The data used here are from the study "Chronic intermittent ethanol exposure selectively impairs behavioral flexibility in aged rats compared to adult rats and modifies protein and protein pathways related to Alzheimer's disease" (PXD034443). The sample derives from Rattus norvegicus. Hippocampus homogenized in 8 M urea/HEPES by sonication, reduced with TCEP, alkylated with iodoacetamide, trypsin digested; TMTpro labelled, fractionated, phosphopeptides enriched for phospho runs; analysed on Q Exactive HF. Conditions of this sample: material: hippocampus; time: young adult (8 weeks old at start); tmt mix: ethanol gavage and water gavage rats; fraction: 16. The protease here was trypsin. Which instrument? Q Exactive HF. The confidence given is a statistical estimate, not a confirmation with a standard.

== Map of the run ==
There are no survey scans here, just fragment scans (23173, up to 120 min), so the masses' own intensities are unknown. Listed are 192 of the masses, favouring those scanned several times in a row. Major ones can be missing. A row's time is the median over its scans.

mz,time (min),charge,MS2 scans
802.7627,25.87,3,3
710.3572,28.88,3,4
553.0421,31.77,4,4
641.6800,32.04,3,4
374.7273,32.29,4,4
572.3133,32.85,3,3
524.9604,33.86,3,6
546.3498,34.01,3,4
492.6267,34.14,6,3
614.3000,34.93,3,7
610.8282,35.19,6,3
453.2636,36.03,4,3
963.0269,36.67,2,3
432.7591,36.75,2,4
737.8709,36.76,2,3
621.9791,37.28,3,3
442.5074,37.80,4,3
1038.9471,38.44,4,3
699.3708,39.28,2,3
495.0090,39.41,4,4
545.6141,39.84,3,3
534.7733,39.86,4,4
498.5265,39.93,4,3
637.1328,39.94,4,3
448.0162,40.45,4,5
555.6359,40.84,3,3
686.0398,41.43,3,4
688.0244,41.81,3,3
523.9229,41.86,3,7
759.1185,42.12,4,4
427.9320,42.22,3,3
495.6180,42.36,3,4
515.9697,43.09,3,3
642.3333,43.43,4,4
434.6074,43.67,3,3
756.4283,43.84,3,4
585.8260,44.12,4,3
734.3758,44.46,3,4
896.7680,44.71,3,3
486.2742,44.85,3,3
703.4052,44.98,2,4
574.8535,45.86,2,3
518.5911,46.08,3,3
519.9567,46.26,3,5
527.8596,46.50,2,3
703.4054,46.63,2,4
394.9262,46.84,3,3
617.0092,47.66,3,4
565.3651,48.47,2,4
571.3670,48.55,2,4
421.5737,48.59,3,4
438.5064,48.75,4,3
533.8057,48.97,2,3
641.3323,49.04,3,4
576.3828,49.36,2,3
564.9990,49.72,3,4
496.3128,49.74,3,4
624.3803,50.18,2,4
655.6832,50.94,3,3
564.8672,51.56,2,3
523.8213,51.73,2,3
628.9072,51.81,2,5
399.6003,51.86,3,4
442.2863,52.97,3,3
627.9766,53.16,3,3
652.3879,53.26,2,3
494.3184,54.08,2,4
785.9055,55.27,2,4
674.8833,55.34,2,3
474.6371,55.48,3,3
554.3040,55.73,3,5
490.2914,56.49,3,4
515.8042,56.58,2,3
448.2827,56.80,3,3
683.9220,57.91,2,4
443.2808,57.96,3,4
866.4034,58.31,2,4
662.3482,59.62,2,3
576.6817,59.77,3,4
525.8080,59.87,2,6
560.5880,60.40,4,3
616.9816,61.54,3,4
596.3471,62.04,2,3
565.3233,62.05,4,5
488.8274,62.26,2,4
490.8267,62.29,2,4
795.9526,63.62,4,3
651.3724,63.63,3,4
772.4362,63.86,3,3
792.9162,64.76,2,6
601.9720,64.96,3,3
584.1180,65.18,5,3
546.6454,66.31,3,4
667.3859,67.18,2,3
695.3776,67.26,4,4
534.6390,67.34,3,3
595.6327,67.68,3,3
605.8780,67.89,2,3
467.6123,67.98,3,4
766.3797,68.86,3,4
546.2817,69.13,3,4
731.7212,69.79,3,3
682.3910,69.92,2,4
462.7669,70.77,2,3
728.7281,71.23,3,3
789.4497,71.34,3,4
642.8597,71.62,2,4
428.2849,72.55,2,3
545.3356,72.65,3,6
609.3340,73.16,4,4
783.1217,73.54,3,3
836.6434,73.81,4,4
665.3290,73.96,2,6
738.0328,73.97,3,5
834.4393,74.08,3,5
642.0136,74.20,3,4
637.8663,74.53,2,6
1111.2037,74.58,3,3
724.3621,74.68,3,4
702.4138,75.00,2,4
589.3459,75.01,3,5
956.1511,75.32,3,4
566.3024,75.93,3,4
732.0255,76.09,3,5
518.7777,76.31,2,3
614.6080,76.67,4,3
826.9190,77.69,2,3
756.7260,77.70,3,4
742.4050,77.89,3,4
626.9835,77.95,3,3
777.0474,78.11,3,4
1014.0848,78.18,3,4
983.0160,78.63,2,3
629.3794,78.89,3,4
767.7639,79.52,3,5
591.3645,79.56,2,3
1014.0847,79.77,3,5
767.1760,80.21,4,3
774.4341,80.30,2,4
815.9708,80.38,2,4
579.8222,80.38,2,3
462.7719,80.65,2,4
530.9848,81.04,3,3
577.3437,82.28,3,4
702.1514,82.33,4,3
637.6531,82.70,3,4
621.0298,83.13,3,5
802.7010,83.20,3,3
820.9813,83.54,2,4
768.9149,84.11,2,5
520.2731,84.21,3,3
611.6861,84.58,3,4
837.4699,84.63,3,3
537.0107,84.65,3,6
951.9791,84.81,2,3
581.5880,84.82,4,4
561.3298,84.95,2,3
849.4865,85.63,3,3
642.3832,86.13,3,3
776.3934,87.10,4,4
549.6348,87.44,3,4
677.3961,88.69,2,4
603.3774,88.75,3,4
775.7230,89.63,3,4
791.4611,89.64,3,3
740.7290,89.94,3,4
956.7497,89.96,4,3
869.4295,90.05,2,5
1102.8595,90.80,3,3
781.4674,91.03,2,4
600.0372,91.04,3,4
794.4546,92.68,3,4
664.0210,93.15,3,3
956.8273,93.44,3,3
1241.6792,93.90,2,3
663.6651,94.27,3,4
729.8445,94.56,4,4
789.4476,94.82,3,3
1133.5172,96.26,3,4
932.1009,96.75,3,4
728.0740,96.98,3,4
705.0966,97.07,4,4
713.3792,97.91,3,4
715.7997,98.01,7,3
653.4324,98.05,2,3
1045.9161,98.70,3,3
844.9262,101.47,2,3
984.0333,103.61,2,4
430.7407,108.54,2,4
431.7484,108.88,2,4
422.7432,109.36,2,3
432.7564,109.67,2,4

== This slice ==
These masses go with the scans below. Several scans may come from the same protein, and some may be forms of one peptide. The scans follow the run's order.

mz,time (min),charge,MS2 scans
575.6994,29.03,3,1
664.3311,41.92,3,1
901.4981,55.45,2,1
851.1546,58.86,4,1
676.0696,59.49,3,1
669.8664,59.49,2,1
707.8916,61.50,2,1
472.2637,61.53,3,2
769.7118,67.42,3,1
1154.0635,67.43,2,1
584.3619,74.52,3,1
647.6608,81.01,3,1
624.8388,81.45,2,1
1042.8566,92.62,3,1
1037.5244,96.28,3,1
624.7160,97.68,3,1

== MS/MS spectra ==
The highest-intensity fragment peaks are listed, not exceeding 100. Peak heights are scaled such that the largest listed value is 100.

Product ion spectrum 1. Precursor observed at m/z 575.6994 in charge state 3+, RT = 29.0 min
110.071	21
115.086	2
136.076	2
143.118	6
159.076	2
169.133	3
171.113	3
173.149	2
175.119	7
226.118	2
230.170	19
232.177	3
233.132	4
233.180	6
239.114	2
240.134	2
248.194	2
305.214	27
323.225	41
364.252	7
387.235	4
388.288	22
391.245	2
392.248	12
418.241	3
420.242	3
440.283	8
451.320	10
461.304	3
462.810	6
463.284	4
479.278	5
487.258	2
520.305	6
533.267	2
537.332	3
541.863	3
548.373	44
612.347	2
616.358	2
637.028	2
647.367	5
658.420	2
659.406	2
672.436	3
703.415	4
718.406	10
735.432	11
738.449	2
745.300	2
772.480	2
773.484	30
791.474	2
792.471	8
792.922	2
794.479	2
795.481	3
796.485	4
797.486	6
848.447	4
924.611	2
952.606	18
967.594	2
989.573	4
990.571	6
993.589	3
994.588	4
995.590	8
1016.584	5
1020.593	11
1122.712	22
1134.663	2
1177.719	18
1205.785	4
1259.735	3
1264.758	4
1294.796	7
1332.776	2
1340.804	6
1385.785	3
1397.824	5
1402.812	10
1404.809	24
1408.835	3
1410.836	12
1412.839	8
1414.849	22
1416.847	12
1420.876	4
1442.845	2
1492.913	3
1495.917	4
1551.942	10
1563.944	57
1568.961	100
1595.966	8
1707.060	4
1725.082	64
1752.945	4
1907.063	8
Marked peaks: y1 +K(+304.21) at 451.32, y2 +P at 548.37, y4 +PQ at 773.48, y5 +K(+304.21) at 1205.79, b1 +(+304.21)-S at 392.25, b2 +Q at 520.31, b3 +K(+304.21) at 952.61, b5 +PQ at 1177.72, y3-H2O at 658.42, y3-NH3 at 659.41, a1 at 364.25, a3 at 924.61, precursor at 1725.08, intact tag at 305.21
Shortlist:
* (+304.21)-SQK(+304.21)PQPK(+304.21), probability 0.99
From: Metabotropic glycine receptor (Gpr158, D4A6L0)

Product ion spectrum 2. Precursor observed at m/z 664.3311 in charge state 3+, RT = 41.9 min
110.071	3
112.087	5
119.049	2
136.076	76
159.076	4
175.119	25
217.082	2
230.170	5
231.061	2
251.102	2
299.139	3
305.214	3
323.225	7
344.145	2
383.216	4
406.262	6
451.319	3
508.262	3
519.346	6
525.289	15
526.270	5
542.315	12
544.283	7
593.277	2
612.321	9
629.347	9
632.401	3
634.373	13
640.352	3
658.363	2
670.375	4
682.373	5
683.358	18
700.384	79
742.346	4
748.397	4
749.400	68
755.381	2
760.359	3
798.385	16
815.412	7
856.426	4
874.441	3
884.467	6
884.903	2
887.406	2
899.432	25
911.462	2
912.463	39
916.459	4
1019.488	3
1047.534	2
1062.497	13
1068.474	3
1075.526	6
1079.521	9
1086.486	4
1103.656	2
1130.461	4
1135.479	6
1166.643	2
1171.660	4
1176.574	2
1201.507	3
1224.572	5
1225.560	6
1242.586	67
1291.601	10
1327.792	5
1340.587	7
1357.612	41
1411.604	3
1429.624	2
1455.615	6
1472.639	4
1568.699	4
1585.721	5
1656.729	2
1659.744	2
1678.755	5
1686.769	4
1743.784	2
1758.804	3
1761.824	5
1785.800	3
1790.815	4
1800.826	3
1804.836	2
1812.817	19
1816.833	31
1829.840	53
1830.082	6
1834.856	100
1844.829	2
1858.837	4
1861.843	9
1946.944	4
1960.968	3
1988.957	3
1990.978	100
Marked peaks: y1 +R at 175.12, y4 +PNR at 542.32, y5 +S at 629.35, y6 +A at 700.38, y7 +D at 815.41, y8 +T at 916.46, y9 +Y at 1079.52, y10 +Y at 1242.59, y11 +D at 1357.61, y12 +D at 1472.64, y13 +L at 1585.72, b1 +(+304.21)-T at 406.26, b2 +L at 519.35, b3 +D at 634.37, b4 +D at 749.40, b5 +Y at 912.46, b6 +Y at 1075.53, b7 +T at 1176.57, b8 +D at 1291.60, y4-NH3 at 525.29, y5-NH3 at 612.32, y6-H2O at 682.37, y6-NH3 at 683.36, y7-NH3 at 798.39, y8-NH3 at 899.43, y9-NH3 at 1062.50, y10-H2O at 1224.57, y10-NH3 at 1225.56, y11-NH3 at 1340.59, y12-NH3 at 1455.62, y13-NH3 at 1568.70, a5 at 884.47, a6 at 1047.53, precursor at 1990.98, internal AS at 159.08, internal TD at 217.08, internal DD at 231.06, internal LDD at 344.15, imm R-NH3 at 112.09, imm Y at 136.08, intact tag at 305.21
Shortlist:
* (+304.21)-TLDDYYTDASPNRR, probability 0.99
From: Phospholipase ABHD3 (Abhd3, D4A3D4)

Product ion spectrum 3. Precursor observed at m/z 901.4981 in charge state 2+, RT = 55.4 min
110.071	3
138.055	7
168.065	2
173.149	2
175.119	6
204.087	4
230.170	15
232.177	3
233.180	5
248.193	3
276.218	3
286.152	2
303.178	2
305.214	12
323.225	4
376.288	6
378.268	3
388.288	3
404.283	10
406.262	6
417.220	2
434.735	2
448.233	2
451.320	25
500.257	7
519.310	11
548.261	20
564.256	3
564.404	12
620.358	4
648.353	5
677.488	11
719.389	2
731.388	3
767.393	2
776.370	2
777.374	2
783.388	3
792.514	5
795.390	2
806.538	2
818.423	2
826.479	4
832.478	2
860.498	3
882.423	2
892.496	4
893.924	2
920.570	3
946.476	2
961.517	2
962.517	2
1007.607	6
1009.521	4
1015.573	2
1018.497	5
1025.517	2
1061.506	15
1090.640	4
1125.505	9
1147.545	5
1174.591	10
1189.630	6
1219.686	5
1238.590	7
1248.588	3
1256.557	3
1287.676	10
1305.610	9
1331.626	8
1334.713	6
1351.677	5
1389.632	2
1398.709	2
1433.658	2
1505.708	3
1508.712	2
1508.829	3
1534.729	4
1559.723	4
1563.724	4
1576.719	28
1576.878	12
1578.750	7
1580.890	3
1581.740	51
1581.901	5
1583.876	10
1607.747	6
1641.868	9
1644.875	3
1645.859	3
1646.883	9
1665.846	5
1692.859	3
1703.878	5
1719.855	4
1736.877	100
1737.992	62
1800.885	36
Marked peaks: y1 +K(+304.21) at 451.32, y2 +I at 564.40, y3 +I at 677.49, y4 +D at 792.51, y5 +Q at 920.57, y6 +S at 1007.61, y9 +DEM(+15.99) at 1398.71, b1 +(+304.21)-V at 404.28, b2 +D at 519.31, b3 +E at 648.35, b4 +M(+15.99) at 795.39, b5 +S at 882.42, b7 +QD at 1125.51, b8 +I at 1238.59, b9 +I at 1351.68, y7-CH4SO at 1090.64, y8-CH4SO at 1219.69, y9-CH4SO at 1334.71, b4-CH4SO at 731.39, b4-H2O at 777.37, b5-CH4SO at 818.42, b6-CH4SO at 946.48, b7-CH4SO at 1061.51, b8-CH4SO at 1174.59, b9-CH4SO at 1287.68, a1 at 376.29, a3 at 620.36, a4 at 767.39, precursor-H2O²⁺ at 892.50, intact tag at 305.21
Shortlist:
* (+304.21)-VDEM(+15.99)SQDIIK(+304.21), probability 0.99
From: Eukaryotic translation initiation factor 3 subunit H (Eif3h, Q6P9U8)

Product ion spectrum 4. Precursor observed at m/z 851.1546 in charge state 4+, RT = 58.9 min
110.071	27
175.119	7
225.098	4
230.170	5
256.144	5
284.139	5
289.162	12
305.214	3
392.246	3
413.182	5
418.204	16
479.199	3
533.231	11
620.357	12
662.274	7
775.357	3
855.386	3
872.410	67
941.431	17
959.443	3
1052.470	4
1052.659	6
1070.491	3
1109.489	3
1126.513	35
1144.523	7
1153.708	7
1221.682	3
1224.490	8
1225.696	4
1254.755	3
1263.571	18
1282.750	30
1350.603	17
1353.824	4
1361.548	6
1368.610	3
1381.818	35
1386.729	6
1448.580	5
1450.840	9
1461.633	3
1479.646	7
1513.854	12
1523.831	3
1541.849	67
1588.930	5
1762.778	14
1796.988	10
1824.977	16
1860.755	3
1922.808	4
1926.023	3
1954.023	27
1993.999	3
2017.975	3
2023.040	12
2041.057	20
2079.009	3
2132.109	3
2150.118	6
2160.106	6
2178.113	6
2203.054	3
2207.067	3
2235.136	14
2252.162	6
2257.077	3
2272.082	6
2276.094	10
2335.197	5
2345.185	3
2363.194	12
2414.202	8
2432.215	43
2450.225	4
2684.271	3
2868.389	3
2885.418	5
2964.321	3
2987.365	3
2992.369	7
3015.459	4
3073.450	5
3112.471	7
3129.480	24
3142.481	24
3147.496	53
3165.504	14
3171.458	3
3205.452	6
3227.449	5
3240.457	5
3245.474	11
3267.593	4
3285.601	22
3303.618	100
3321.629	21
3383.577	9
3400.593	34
Marked peaks: y1 +R at 175.12, y2 +N at 289.16, y3 +E at 418.20, y4 +D at 533.23, y5 +E at 662.27, y6 +L at 775.36, y7 +P at 872.41, y10 +GQS(+79.97) at 1224.49, y11 +H at 1361.55, y12 +S at 1448.58, y15 +PWE at 1860.76, b1 +(+304.21)-S at 392.25, b3 +ID at 620.36, b4 +K(+304.21) at 1052.66, b5 +T at 1153.71, b6 +E at 1282.75, b7 +V at 1381.82, b8 +C(+57.02) at 1541.85, b10 +PW at 1824.98, b11 +E at 1954.02, b12 +S at 2041.06, b13 +H at 2178.11, b14 +G at 2235.14, b15 +Q at 2363.19, y7-NH3 at 855.39, y8-H3PO4 at 941.43, y10-H3PO4 at 1126.51, y11-H3PO4 at 1263.57, y12-H3PO4 at 1350.60, y13-H3PO4 at 1479.65, y15-H3PO4 at 1762.78, y16-H3PO4 at 1922.81, y20-H3PO4 at 2684.27, y22-H2O at 2992.37, b8-H2O at 1523.83, b12-H2O at 2023.04, b13-H2O at 2160.11, b15-H2O at 2345.19, b16-H3PO4 at 2432.22, b21-H3PO4 at 3015.46, a6 at 1254.76, a7 at 1353.82, a8 at 1513.85, a10 at 1796.99, a11 at 1926.02, a13 at 2150.12, a15 at 2335.20, internal SH at 225.10, internal PW-CO at 256.14, internal PW at 284.14, internal PWE at 413.18, imm H at 110.07, intact tag at 305.21
Shortlist:
* (+304.21)-SIDK(+304.21)TEVC(+57.02)PWESHGQS(+79.97)PLEDENR, probability 0.90
From: Metabotropic glycine receptor (Gpr158, D4A6L0)

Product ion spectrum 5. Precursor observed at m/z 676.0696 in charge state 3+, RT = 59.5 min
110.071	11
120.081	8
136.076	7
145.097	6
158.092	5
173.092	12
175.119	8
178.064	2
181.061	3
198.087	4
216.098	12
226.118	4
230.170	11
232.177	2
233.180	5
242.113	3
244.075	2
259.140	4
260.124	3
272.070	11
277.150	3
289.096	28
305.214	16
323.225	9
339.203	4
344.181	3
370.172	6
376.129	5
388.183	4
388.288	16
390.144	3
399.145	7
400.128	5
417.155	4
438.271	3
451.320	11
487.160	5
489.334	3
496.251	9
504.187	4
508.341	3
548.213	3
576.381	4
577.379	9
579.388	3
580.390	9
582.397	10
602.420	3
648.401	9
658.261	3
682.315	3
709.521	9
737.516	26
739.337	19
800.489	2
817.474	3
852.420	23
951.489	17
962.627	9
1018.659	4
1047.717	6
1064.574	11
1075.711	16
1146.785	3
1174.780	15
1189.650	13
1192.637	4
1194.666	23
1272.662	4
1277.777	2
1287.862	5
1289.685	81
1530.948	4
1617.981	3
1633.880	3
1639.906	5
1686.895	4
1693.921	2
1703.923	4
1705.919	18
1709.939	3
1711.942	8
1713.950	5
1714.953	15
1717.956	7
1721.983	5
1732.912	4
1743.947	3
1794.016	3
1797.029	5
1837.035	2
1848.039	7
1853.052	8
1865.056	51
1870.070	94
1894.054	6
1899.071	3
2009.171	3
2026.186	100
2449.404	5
Marked peaks: y1 +R at 175.12, y4 +SFS at 496.25, y6 +GE at 682.32, y7 +G at 739.34, y7²⁺ at 370.17, y8 +I at 852.42, y9 +V at 951.49, y10 +L at 1064.57, y11 +Q at 1192.64, y12 +P at 1289.69, b1 +(+304.21)-K(+304.21) at 737.52, b3 +PQ at 962.63, b4 +L at 1075.71, b5 +V at 1174.78, b6 +I at 1287.86, b9 +GGE at 1530.95, b10 +S at 1617.98, y1-NH3 at 158.09, y12-NH3 at 1272.66, b10-H2O²⁺ at 800.49, a1 at 709.52, a4 at 1047.72, a5 at 1146.79, precursor at 2026.19, internal PQL at 339.20, internal PQLV at 438.27, imm F at 120.08, intact tag at 305.21
Shortlist:
* (+304.21)-K(+304.21)PQLVIGGESFSR, probability 0.99
From: Phospholipase ABHD3 (Abhd3, D4A3D4)

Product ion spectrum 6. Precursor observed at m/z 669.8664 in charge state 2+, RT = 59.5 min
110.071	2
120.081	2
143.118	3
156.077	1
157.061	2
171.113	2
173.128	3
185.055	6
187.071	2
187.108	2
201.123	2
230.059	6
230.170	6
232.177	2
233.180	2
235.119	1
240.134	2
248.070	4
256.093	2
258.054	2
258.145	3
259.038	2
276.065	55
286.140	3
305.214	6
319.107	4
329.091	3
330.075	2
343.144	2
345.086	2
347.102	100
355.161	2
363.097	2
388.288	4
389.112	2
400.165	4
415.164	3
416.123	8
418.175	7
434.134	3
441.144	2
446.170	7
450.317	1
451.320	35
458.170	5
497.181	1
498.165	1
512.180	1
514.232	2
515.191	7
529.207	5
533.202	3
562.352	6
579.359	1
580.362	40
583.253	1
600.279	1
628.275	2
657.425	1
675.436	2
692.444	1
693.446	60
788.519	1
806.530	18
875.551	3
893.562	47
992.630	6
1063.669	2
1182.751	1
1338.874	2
Marked peaks: y1 +K(+304.21) at 451.32, y2 +E at 580.36, y3 +I at 693.45, y2-H2O at 562.35, y3-H2O at 675.44, b6-H2O at 628.28, intact tag at 305.21
Shortlist:
* (+42.01)-MATNVSIEK(+304.21), probability 0.25
From: Hyaluronan-mediated motility receptor (Hmmr, A0ABK0LGT1), if the peptide is right

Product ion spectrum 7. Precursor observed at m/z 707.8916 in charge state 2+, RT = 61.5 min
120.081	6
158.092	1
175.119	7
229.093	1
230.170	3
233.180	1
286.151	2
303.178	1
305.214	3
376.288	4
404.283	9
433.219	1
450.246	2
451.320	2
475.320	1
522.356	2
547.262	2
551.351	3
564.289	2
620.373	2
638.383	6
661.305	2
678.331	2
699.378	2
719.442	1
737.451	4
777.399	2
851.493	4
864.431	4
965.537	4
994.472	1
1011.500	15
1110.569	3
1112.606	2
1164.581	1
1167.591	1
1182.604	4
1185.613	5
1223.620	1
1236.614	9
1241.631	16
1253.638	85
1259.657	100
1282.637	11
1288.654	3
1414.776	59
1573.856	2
Marked peaks: y1 +R at 175.12, y2 +Q at 303.18, y3 +F at 450.25, y4 +N at 564.29, y5 +N at 678.33, y6 +V at 777.40, y7 +S at 864.43, y8 +F at 1011.50, b1 +(+304.21)-V at 404.28, b2 +F at 551.35, b3 +S at 638.38, b4 +V at 737.45, b5 +N at 851.49, b6 +N at 965.54, b7 +F at 1112.61, y1-NH3 at 158.09, y2-NH3 at 286.15, y3-NH3 at 433.22, y4-NH3 at 547.26, y5-NH3 at 661.31, y8-NH3 at 994.47, b3-H2O at 620.37, b4-H2O at 719.44, a1 at 376.29, precursor-NH3²⁺ at 699.38, precursor at 1414.78, imm F at 120.08, intact tag at 305.21
Shortlist:
* (+304.21)-VFSVNNFQR, probability 0.99
From: Metabotropic glycine receptor (Gpr158, D4A6L0)

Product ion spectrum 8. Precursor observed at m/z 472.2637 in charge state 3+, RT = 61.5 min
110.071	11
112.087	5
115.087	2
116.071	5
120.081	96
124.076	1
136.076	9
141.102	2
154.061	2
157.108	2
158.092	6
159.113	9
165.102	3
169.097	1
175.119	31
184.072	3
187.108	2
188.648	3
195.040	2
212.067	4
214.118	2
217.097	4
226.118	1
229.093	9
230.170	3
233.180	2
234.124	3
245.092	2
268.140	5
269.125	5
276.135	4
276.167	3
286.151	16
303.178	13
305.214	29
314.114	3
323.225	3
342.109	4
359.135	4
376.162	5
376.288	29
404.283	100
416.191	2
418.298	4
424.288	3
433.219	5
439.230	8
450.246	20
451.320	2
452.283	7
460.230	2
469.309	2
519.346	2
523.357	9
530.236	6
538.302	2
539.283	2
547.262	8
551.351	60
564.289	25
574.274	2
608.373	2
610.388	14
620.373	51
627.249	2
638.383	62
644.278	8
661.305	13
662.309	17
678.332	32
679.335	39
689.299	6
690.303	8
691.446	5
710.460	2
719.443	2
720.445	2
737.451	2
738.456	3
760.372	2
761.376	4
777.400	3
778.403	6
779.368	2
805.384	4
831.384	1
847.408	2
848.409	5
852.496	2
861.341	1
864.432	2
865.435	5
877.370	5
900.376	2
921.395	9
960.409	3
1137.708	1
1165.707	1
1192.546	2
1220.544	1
The same neutral mass as scan 7, at another charge and at about the same time. The peaks in common include scan 7's b4, y1, y2, y3, y4, y5, y6 and y7.
Marked peaks: y1 +R at 175.12, y2 +Q at 303.18, y3 +F at 450.25, y4 +N at 564.29, y5 +N at 678.33, y6 +V at 777.40, y7 +S at 864.43, b1 +(+304.21)-V at 404.28, b2 +F at 551.35, b3 +S at 638.38, b4 +V at 737.45, y1-H2O at 157.11, y1-NH3 at 158.09, y2-NH3 at 286.15, y3-NH3 at 433.22, y4-NH3 at 547.26, y5-NH3 at 661.31, y6-NH3 at 760.37, y7-NH3 at 847.41, b3-H2O at 620.37, b4-H2O at 719.44, a1 at 376.29, a2 at 523.36, a3 at 610.39, internal SV-CO at 159.11, internal SV-H2O at 169.10, internal SV at 187.11, internal VN at 214.12, internal NN at 229.09, internal FQ at 276.14, internal NNF at 376.16, imm R-NH3 at 112.09, imm F at 120.08, intact tag at 305.21
Shortlist:
* (+304.21)-VFSVNNFQR, probability 0.99
From: Metabotropic glycine receptor (Gpr158, D4A6L0)

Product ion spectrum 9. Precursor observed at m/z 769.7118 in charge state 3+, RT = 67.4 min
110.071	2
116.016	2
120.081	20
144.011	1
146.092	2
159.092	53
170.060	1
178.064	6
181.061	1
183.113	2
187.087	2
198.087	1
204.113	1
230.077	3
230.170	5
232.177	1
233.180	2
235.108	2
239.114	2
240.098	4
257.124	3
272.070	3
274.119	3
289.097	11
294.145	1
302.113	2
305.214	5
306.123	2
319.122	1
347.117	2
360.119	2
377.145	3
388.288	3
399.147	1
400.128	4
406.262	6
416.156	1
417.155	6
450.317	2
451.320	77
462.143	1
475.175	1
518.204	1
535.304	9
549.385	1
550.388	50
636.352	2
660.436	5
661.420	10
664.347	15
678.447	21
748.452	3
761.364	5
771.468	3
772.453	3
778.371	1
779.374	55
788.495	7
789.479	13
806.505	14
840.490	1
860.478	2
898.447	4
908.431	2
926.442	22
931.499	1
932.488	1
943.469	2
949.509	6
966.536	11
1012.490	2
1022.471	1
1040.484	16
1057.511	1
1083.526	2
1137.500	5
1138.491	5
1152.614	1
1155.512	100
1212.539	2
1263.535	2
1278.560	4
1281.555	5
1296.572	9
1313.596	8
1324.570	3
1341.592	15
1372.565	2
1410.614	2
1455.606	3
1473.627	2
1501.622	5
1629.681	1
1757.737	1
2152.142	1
Marked peaks: y1 +K(+304.21) at 451.32, y2 +V at 550.39, y3 +Q at 678.45, y4 +Q at 806.51, y5 +C(+57.02) at 966.54, y6 +W at 1152.61, b1 +(+304.21)-T at 406.26, b2 +E at 535.30, b3 +E at 664.35, b4 +D at 779.37, b5 +F at 926.44, b6 +N at 1040.48, b7 +D at 1155.51, b8 +W at 1341.59, b9 +C(+57.02) at 1501.62, b10 +Q at 1629.68, b11 +Q at 1757.74, y3-H2O at 660.44, y3-NH3 at 661.42, y4-H2O at 788.50, y4-NH3 at 789.48, y5-NH3 at 949.51, b4-H2O at 761.36, b5-H2O at 908.43, b6-H2O at 1022.47, b7-H2O at 1137.50, b7-NH3 at 1138.49, b8-NH3 at 1324.57, a3 at 636.35, a5 at 898.45, a6 at 1012.49, a8 at 1313.60, a9 at 1473.63, internal ND at 230.08, internal QQ at 257.12, internal DW-CO at 274.12, internal C(+57.02)Q at 289.10, internal DW at 302.11, internal WC(+57.02)-CO at 319.12, internal WC(+57.02) at 347.12, internal DFN at 377.15, internal NDW at 416.16, internal C(+57.02)QQ at 417.16, internal DWC(+57.02) at 462.14, internal WC(+57.02)Q at 475.18, imm F at 120.08, imm W at 159.09, intact tag at 305.21
Shortlist:
* (+304.21)-TEEDFNDWC(+57.02)QQVK(+304.21), probability 0.99
From: Cysteine protease ATG4B (Atg4b, A0A0G2QC33)

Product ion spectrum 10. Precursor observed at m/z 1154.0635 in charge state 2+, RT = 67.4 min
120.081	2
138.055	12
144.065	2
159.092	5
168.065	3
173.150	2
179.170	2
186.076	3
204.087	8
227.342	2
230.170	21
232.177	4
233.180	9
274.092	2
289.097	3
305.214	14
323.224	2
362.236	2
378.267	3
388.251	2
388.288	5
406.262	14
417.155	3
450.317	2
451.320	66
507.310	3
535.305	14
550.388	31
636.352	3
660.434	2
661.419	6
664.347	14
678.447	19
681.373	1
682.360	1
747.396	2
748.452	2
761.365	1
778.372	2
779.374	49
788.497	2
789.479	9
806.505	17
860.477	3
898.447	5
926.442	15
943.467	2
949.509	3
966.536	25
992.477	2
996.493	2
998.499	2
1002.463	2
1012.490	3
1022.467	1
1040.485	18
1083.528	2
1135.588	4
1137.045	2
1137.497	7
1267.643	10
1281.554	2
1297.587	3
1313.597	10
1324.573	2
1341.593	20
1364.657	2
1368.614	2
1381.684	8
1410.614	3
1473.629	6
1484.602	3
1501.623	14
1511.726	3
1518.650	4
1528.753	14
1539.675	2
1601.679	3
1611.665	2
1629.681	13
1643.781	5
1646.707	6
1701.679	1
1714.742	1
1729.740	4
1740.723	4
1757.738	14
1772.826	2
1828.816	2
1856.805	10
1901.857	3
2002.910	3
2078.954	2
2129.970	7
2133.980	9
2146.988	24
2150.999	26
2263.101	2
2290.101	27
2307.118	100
The same neutral mass as scan 9, at another charge and at about the same time. Shared peaks include scan 9's b9, b10, b11, y1, y2, y3, y4 and y5.
Marked peaks: y1 +K(+304.21) at 451.32, y2 +V at 550.39, y3 +Q at 678.45, y4 +Q at 806.51, y5 +C(+57.02) at 966.54, y7 +DW at 1267.64, y8 +N at 1381.68, y9 +F at 1528.75, y10 +D at 1643.78, y11 +E at 1772.83, y12 +E at 1901.86, b1 +(+304.21)-T at 406.26, b2 +E at 535.31, b3 +E at 664.35, b4 +D at 779.37, b5 +F at 926.44, b6 +N at 1040.49, b8 +DW at 1341.59, b9 +C(+57.02) at 1501.62, b10 +Q at 1629.68, b11 +Q at 1757.74, b12 +V at 1856.81, y3-H2O at 660.43, y3-NH3 at 661.42, y4-H2O at 788.50, y4-NH3 at 789.48, y5-NH3 at 949.51, y6-NH3 at 1135.59, y8-NH3 at 1364.66, y9-NH3 at 1511.73, b4-H2O at 761.37, b6-H2O at 1022.47, b7-H2O at 1137.50, b8-NH3 at 1324.57, b9-NH3 at 1484.60, b10-H2O at 1611.67, b11-NH3 at 1740.72, a1 at 378.27, a2 at 507.31, a3 at 636.35, a5 at 898.45, a6 at 1012.49, a8 at 1313.60, a9 at 1473.63, a10 at 1601.68, a11 at 1729.74, a12 at 1828.82, precursor at 2307.12, internal C(+57.02)Q at 289.10, internal C(+57.02)QQ at 417.16, imm F at 120.08, imm W at 159.09, intact tag at 305.21
Shortlist:
* (+304.21)-TEEDFNDWC(+57.02)QQVK(+304.21), probability 0.99
From: Cysteine protease ATG4B (Atg4b, A0A0G2QC33)

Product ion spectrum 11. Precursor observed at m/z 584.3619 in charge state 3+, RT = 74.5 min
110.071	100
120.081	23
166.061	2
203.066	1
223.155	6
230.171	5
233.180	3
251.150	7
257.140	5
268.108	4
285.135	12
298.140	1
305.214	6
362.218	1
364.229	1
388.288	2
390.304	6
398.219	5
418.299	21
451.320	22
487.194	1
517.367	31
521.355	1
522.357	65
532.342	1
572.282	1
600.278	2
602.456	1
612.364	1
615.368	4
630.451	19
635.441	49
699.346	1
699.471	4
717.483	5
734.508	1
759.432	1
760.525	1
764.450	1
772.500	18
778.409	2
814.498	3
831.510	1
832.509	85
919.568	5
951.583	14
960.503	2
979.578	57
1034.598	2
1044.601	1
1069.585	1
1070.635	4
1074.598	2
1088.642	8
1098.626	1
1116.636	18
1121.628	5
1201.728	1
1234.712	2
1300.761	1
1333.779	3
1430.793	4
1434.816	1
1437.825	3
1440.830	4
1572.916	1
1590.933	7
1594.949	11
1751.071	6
Marked peaks: y1 +K(+304.21) at 451.32, y2 +A at 522.36, y3 +L at 635.44, y4 +H at 772.50, y5 +F at 919.57, y6 +D at 1034.60, y7 +S at 1121.63, y8 +I at 1234.71, y9 +V at 1333.78, b1 +(+304.21)-I at 418.30, b2 +V at 517.37, b3 +I at 630.45, b4 +S at 717.48, b5 +D at 832.51, b6 +F at 979.58, b7 +H at 1116.64, b8²⁺ +L at 615.37, b9 +A at 1300.76, b4-H2O at 699.47, b5-H2O at 814.50, b7-H2O at 1098.63, a1 at 390.30, a3 at 602.46, a6 at 951.58, a7 at 1088.64, precursor at 1751.07, internal SD at 203.07, internal HL-CO at 223.16, internal HL at 251.15, internal FH-CO at 257.14, internal FH at 285.14, internal FHL at 398.22, internal SDFH at 487.19, imm H at 110.07, imm F at 120.08, intact tag at 305.21
Shortlist:
* (+304.21)-IVISDFHLAK(+304.21), probability 0.99
From: CaM kinase-like vesicle-associated protein (Camkv, Q63092)

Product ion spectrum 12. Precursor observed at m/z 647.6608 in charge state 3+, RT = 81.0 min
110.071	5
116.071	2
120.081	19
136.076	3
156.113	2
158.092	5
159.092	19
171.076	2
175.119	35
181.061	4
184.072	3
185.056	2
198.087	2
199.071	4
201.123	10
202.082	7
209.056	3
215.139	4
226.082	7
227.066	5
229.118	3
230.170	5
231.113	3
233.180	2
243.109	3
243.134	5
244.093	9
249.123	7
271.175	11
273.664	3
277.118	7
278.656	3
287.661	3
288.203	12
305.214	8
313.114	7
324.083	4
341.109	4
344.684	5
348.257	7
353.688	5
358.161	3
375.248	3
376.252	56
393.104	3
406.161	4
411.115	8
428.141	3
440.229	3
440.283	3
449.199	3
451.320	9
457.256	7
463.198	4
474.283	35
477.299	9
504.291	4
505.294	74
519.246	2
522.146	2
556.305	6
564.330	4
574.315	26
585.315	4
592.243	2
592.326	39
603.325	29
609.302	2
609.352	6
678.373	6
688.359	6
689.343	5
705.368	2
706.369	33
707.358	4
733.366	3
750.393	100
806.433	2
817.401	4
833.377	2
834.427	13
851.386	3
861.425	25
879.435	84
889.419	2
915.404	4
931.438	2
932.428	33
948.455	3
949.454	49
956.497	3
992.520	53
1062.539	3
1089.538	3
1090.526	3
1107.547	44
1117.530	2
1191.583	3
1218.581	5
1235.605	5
Marked peaks: y1 +R at 175.12, y2 +L at 288.20, y3 +W at 474.28, y4 +E at 603.33, y5 +F at 750.39, y6 +E at 879.44, y7 +L at 992.52, y8 +D at 1107.55, y9 +Q at 1235.61, b1 +(+304.21)-A at 376.25, b2 +E at 505.29, b3 +S at 592.33, b4 +N at 706.37, b5 +Q at 834.43, b6 +D at 949.45, b7 +L at 1062.54, b8 +E at 1191.58, y1-NH3 at 158.09, y2-NH3 at 271.18, y3-NH3 at 457.26, y4-H2O at 585.32, y5-NH3 at 733.37, y6-H2O at 861.43, y8-H2O at 1089.54, y8-NH3 at 1090.53, y9-NH3 at 1218.58, y9-H2O²⁺ at 609.30, b3-H2O at 574.32, b4-H2O at 688.36, b4-NH3 at 689.34, b5-NH3 at 817.40, b6-H2O at 931.44, b6-NH3 at 932.43, a1 at 348.26, a2 at 477.30, a3 at 564.33, a4 at 678.37, a5 at 806.43, internal SN-H2O at 184.07, internal DL-CO at 201.12, internal SN at 202.08, internal LE-CO at 215.14, internal DL at 229.12, internal NQ at 243.11, internal LE at 243.13, internal QD at 244.09, internal EF-CO at 249.12, internal EF at 277.12, internal DLE at 358.16, internal EFE at 406.16, internal FEW at 463.20, internal LEFE at 519.25, internal EFEW at 592.24, imm F at 120.08, imm W at 159.09, intact tag at 305.21
Shortlist:
* (+304.21)-AESNQDLEFEWLR, probability 0.99
From: Cell surface glycoprotein MUC18 (Mcam, Q9EPF2)

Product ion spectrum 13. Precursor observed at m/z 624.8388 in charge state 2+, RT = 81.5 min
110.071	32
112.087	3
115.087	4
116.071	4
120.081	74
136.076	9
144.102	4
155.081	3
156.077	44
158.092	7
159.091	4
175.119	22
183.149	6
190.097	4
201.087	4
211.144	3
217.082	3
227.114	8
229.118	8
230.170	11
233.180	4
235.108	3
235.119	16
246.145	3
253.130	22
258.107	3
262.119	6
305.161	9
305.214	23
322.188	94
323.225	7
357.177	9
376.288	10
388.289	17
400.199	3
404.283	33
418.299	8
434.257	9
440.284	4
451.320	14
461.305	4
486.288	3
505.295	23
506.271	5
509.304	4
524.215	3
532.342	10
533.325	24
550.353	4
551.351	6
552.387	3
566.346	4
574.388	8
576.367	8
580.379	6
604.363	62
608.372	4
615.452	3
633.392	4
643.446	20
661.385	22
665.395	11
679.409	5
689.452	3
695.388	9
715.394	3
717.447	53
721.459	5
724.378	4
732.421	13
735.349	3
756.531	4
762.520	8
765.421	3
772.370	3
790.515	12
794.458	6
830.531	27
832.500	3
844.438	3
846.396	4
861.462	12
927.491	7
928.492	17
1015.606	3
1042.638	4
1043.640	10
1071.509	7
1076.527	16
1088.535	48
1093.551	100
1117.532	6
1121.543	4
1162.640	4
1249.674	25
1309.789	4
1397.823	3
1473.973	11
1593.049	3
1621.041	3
Marked peaks: y1 +R at 175.12, y2 +F at 322.19, b1 +(+304.21)-V at 404.28, b2 +F at 551.35, b3 +N at 665.40, b5 +FD at 927.49, y1-NH3 at 158.09, y2-NH3 at 305.16, b4-H2O at 794.46, a1 at 376.29, internal FNFD at 524.22, imm R-NH3 at 112.09, imm F at 120.08, intact tag at 305.21
Shortlist:
* (+304.21)-VFNFDFR, probability 0.25
From: Fibroblast growth factor receptor substrate 3 (Frs3, Q52RG8), if the peptide is right

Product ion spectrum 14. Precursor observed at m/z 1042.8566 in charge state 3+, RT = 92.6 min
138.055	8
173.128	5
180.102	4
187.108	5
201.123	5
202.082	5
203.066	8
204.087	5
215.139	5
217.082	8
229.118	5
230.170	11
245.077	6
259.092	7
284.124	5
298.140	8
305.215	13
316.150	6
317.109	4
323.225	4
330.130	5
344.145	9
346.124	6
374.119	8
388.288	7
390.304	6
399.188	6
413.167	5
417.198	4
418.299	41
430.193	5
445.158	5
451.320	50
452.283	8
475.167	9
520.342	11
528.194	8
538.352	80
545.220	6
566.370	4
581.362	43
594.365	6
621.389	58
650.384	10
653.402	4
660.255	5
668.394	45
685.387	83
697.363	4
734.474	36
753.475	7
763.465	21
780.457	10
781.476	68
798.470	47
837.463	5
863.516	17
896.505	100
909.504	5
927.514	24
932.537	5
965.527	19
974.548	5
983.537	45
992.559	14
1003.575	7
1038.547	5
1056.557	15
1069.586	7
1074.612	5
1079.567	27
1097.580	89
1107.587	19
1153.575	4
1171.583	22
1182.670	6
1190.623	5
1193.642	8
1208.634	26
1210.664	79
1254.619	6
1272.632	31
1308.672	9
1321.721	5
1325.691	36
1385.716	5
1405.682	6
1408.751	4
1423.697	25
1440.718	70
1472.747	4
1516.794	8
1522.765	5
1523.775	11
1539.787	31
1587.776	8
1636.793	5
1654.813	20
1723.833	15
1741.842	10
Marked peaks: y1 +K(+304.21) at 451.32, y2 +S at 538.35, y3 +M(+15.99) at 685.39, y4 +I at 798.47, y5 +E at 927.51, y6 +E at 1056.56, y7 +D at 1171.58, y8 +T at 1272.63, y9 +L at 1385.72, y10 +S at 1472.75, y11 +D at 1587.78, b1 +(+304.21)-L at 418.30, b2 +Y at 581.36, b3 +S at 668.39, b4 +L at 781.48, b5 +D at 896.51, b6 +S at 983.54, b7 +N at 1097.58, b8 +L at 1210.66, b9 +D at 1325.69, b10 +D at 1440.72, b11 +V at 1539.79, b12 +D at 1654.81, b13 +S at 1741.84, y2-H2O at 520.34, y3-CH4SO at 621.39, y4-CH4SO at 734.47, y4-H2O at 780.46, y5-CH4SO at 863.52, y5-H2O at 909.50, y6-CH4SO at 992.56, y6-H2O at 1038.55, y7-CH4SO at 1107.59, y7-H2O at 1153.58, y8-CH4SO at 1208.63, y8-H2O at 1254.62, y9-CH4SO at 1321.72, y10-CH4SO at 1408.75, y11-CH4SO at 1523.78, b3-H2O at 650.38, b4-H2O at 763.47, b6-H2O at 965.53, b7-H2O at 1079.57, b8-NH3 at 1193.64, b9-NH3 at 1308.67, b10-NH3 at 1423.70, b11-NH3 at 1522.77, b12-H2O at 1636.79, b13-H2O at 1723.83, a1 at 390.30, a7 at 1069.59, a8 at 1182.67, internal SL-CO at 173.13, internal SL at 201.12, internal SN at 202.08, internal DS at 203.07, internal LT at 215.14, internal TD at 217.08, internal LD at 229.12, internal DE at 245.08, internal EE at 259.09, internal SLD-H2O at 298.14, internal SLD at 316.15, internal DSN at 317.11, internal DDV at 330.13, internal LDD at 344.15, internal TDE at 346.12, internal DEE at 374.12, internal DSLT at 417.20, internal LDSN at 430.19, internal DDVD at 445.16, internal TDEE at 475.17, intact tag at 305.22
Shortlist:
* (+304.21)-LYSLDSNLDDVDSLTDEEIM(+15.99)SK(+304.21), probability 0.99
From: Synaptotagmin-17 (Syt17, Q62807)

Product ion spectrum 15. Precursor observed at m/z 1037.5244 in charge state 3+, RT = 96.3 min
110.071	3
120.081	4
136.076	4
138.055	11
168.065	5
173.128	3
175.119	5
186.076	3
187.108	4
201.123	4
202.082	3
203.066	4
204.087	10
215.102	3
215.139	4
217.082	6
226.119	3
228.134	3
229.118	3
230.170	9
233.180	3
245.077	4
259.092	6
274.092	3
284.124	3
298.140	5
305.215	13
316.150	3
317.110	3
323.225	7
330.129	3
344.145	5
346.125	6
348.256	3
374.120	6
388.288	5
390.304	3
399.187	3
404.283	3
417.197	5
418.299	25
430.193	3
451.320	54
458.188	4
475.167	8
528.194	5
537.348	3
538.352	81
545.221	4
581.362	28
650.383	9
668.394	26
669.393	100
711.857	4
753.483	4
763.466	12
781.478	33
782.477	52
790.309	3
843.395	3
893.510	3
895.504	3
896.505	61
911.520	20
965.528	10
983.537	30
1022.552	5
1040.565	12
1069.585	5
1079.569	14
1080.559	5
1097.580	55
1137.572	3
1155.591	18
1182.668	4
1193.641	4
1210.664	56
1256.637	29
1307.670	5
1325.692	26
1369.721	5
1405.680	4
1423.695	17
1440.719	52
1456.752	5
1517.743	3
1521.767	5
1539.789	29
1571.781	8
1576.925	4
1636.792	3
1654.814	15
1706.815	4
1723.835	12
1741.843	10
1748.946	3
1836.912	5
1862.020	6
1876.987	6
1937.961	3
Against scan 14, this peptide measures about 16.00 Da lighter. Shared peaks include that scan's b8, b9, b10, b11, b12, b13, y1 and y2. Moved by the same mass: that scan's y3 to 669.39, y4 to 782.48, y5 to 911.52, y6 to 1040.57, y7 to 1155.59.
Marked peaks: y1 +K(+304.21) at 451.32, y2 +S at 538.35, y3 +M at 669.39, y4 +I at 782.48, y5 +E at 911.52, y6 +E at 1040.57, y7 +D at 1155.59, y8 +T at 1256.64, y9 +L at 1369.72, y10 +S at 1456.75, y11 +D at 1571.78, b1 +(+304.21)-L at 418.30, b2 +Y at 581.36, b3 +S at 668.39, b4 +L at 781.48, b5 +D at 896.51, b6 +S at 983.54, b7 +N at 1097.58, b8 +L at 1210.66, b9 +D at 1325.69, b10 +D at 1440.72, b11 +V at 1539.79, b12 +D at 1654.81, b13 +S at 1741.84, y5-H2O at 893.51, y6-H2O at 1022.55, y7-H2O at 1137.57, b3-H2O at 650.38, b4-H2O at 763.47, b6-H2O at 965.53, b7-H2O at 1079.57, b7-NH3 at 1080.56, b8-NH3 at 1193.64, b9-H2O at 1307.67, b10-NH3 at 1423.70, b11-H2O at 1521.77, b12-H2O at 1636.79, b13-H2O at 1723.84, b14-H2O at 1836.91, b15-H2O at 1937.96, a1 at 390.30, a4 at 753.48, a7 at 1069.59, a8 at 1182.67, internal SL-CO at 173.13, internal DV-CO at 187.11, internal SL at 201.12, internal SN at 202.08, internal DS at 203.07, internal DV at 215.10, internal LT at 215.14, internal TD at 217.08, internal NL at 228.13, internal LD at 229.12, internal DE at 245.08, internal EE at 259.09, internal SLD-H2O at 298.14, internal SLD at 316.15, internal DSN at 317.11, internal DDV at 330.13, internal LDD at 344.15, internal TDE at 346.13, internal DEE at 374.12, internal DSLT at 417.20, internal LDSN at 430.19, internal NLDD at 458.19, internal TDEE at 475.17, imm Y at 136.08, intact tag at 305.22
Shortlist:
* (+304.21)-LYSLDSNLDDVDSLTDEEIMSK(+304.21), probability 0.99
From: Synaptotagmin-17 (Syt17, Q62807)

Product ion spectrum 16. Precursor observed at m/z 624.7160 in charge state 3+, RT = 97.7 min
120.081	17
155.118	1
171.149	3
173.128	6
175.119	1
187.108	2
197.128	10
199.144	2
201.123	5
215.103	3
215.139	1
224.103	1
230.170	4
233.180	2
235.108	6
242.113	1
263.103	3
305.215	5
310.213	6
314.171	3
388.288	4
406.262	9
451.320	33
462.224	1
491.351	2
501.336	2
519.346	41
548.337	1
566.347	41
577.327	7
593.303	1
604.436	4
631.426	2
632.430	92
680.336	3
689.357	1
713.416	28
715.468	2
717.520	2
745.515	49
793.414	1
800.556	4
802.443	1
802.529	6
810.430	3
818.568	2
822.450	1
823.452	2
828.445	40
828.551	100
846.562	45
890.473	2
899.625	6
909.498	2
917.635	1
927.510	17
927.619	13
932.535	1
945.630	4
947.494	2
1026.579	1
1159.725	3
Marked peaks: y1 +K(+304.21) at 451.32, y2 +D at 566.35, y3 +F at 713.42, y4 +D at 828.45, y5 +V at 927.51, y6 +V at 1026.58, b1 +(+304.21)-T at 406.26, b2 +L at 519.35, b3 +L at 632.43, b4 +L at 745.52, b5 +T at 846.56, b6 +V at 945.63, b8 +VD at 1159.73, y2-H2O at 548.34, y4-H2O at 810.43, y5-H2O at 909.50, b2-H2O at 501.34, b5-H2O at 828.55, b6-H2O at 927.62, a2 at 491.35, a3 at 604.44, a4 at 717.52, a5 at 818.57, a6 at 917.64, internal VV-CO at 171.15, internal TV-CO at 173.13, internal VD-CO at 187.11, internal LT-H2O at 197.13, internal VV at 199.14, internal TV at 201.12, internal VD at 215.10, internal LT at 215.14, internal DF-CO at 235.11, internal DF at 263.10, internal VVD at 314.17, imm F at 120.08, intact tag at 305.22
Shortlist:
* (+304.21)-TLLLTVVDFDK(+304.21), probability 0.99
From: Synaptotagmin-17 (Syt17, Q62807)

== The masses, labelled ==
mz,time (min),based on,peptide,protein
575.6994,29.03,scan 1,(+304.21)-SQK(+304.21)PQPK(+304.21),Gpr158
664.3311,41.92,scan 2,(+304.21)-TLDDYYTDASPNRR,Abhd3
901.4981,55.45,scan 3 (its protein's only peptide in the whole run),(+304.21)-VDEM(+15.99)SQDIIK(+304.21),Eif3h (rests on one peptide)
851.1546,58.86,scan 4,(+304.21)-SIDK(+304.21)TEVC(+57.02)PWESHGQS(+79.97)PLEDENR,Gpr158
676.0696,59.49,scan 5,(+304.21)-K(+304.21)PQLVIGGESFSR,Abhd3
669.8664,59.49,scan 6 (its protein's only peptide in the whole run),(+42.01)-MATNVSIEK(+304.21) (only a guess),"Hmmr, if the peptide is right (rests on one peptide)"
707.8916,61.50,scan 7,(+304.21)-VFSVNNFQR,Gpr158
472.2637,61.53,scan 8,(+304.21)-VFSVNNFQR,Gpr158
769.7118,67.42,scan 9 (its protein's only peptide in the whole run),(+304.21)-TEEDFNDWC(+57.02)QQVK(+304.21),Atg4b (rests on one peptide)
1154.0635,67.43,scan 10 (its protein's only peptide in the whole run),(+304.21)-TEEDFNDWC(+57.02)QQVK(+304.21),Atg4b (rests on one peptide)
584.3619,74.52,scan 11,(+304.21)-IVISDFHLAK(+304.21),Camkv
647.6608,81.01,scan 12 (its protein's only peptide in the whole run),(+304.21)-AESNQDLEFEWLR,Mcam (rests on one peptide)
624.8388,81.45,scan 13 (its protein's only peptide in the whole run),(+304.21)-VFNFDFR (only a guess),"Frs3, if the peptide is right (rests on one peptide)"
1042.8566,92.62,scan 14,(+304.21)-LYSLDSNLDDVDSLTDEEIM(+15.99)SK(+304.21),Syt17
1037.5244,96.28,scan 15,(+304.21)-LYSLDSNLDDVDSLTDEEIMSK(+304.21),Syt17
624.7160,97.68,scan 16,(+304.21)-TLLLTVVDFDK(+304.21),Syt17

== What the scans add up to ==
- Scans 1, 4, 7 and 8: 3 peptides of Metabotropic glycine receptor (Gpr158, D4A6L0). These scans cover residues 363-371, 931-937 and 1061-1083 of its 1202 residues.
- Scans 2 and 5: 2 peptides of Phospholipase ABHD3 (Abhd3, D4A3D4). These scans cover residues 187-199 and 449-462 of its 543 residues.
- Scans 14, 15 and 16: 2 peptides of Synaptotagmin-17 (Syt17, Q62807). These scans cover residues 161-182 and 273-283 of its 474 residues.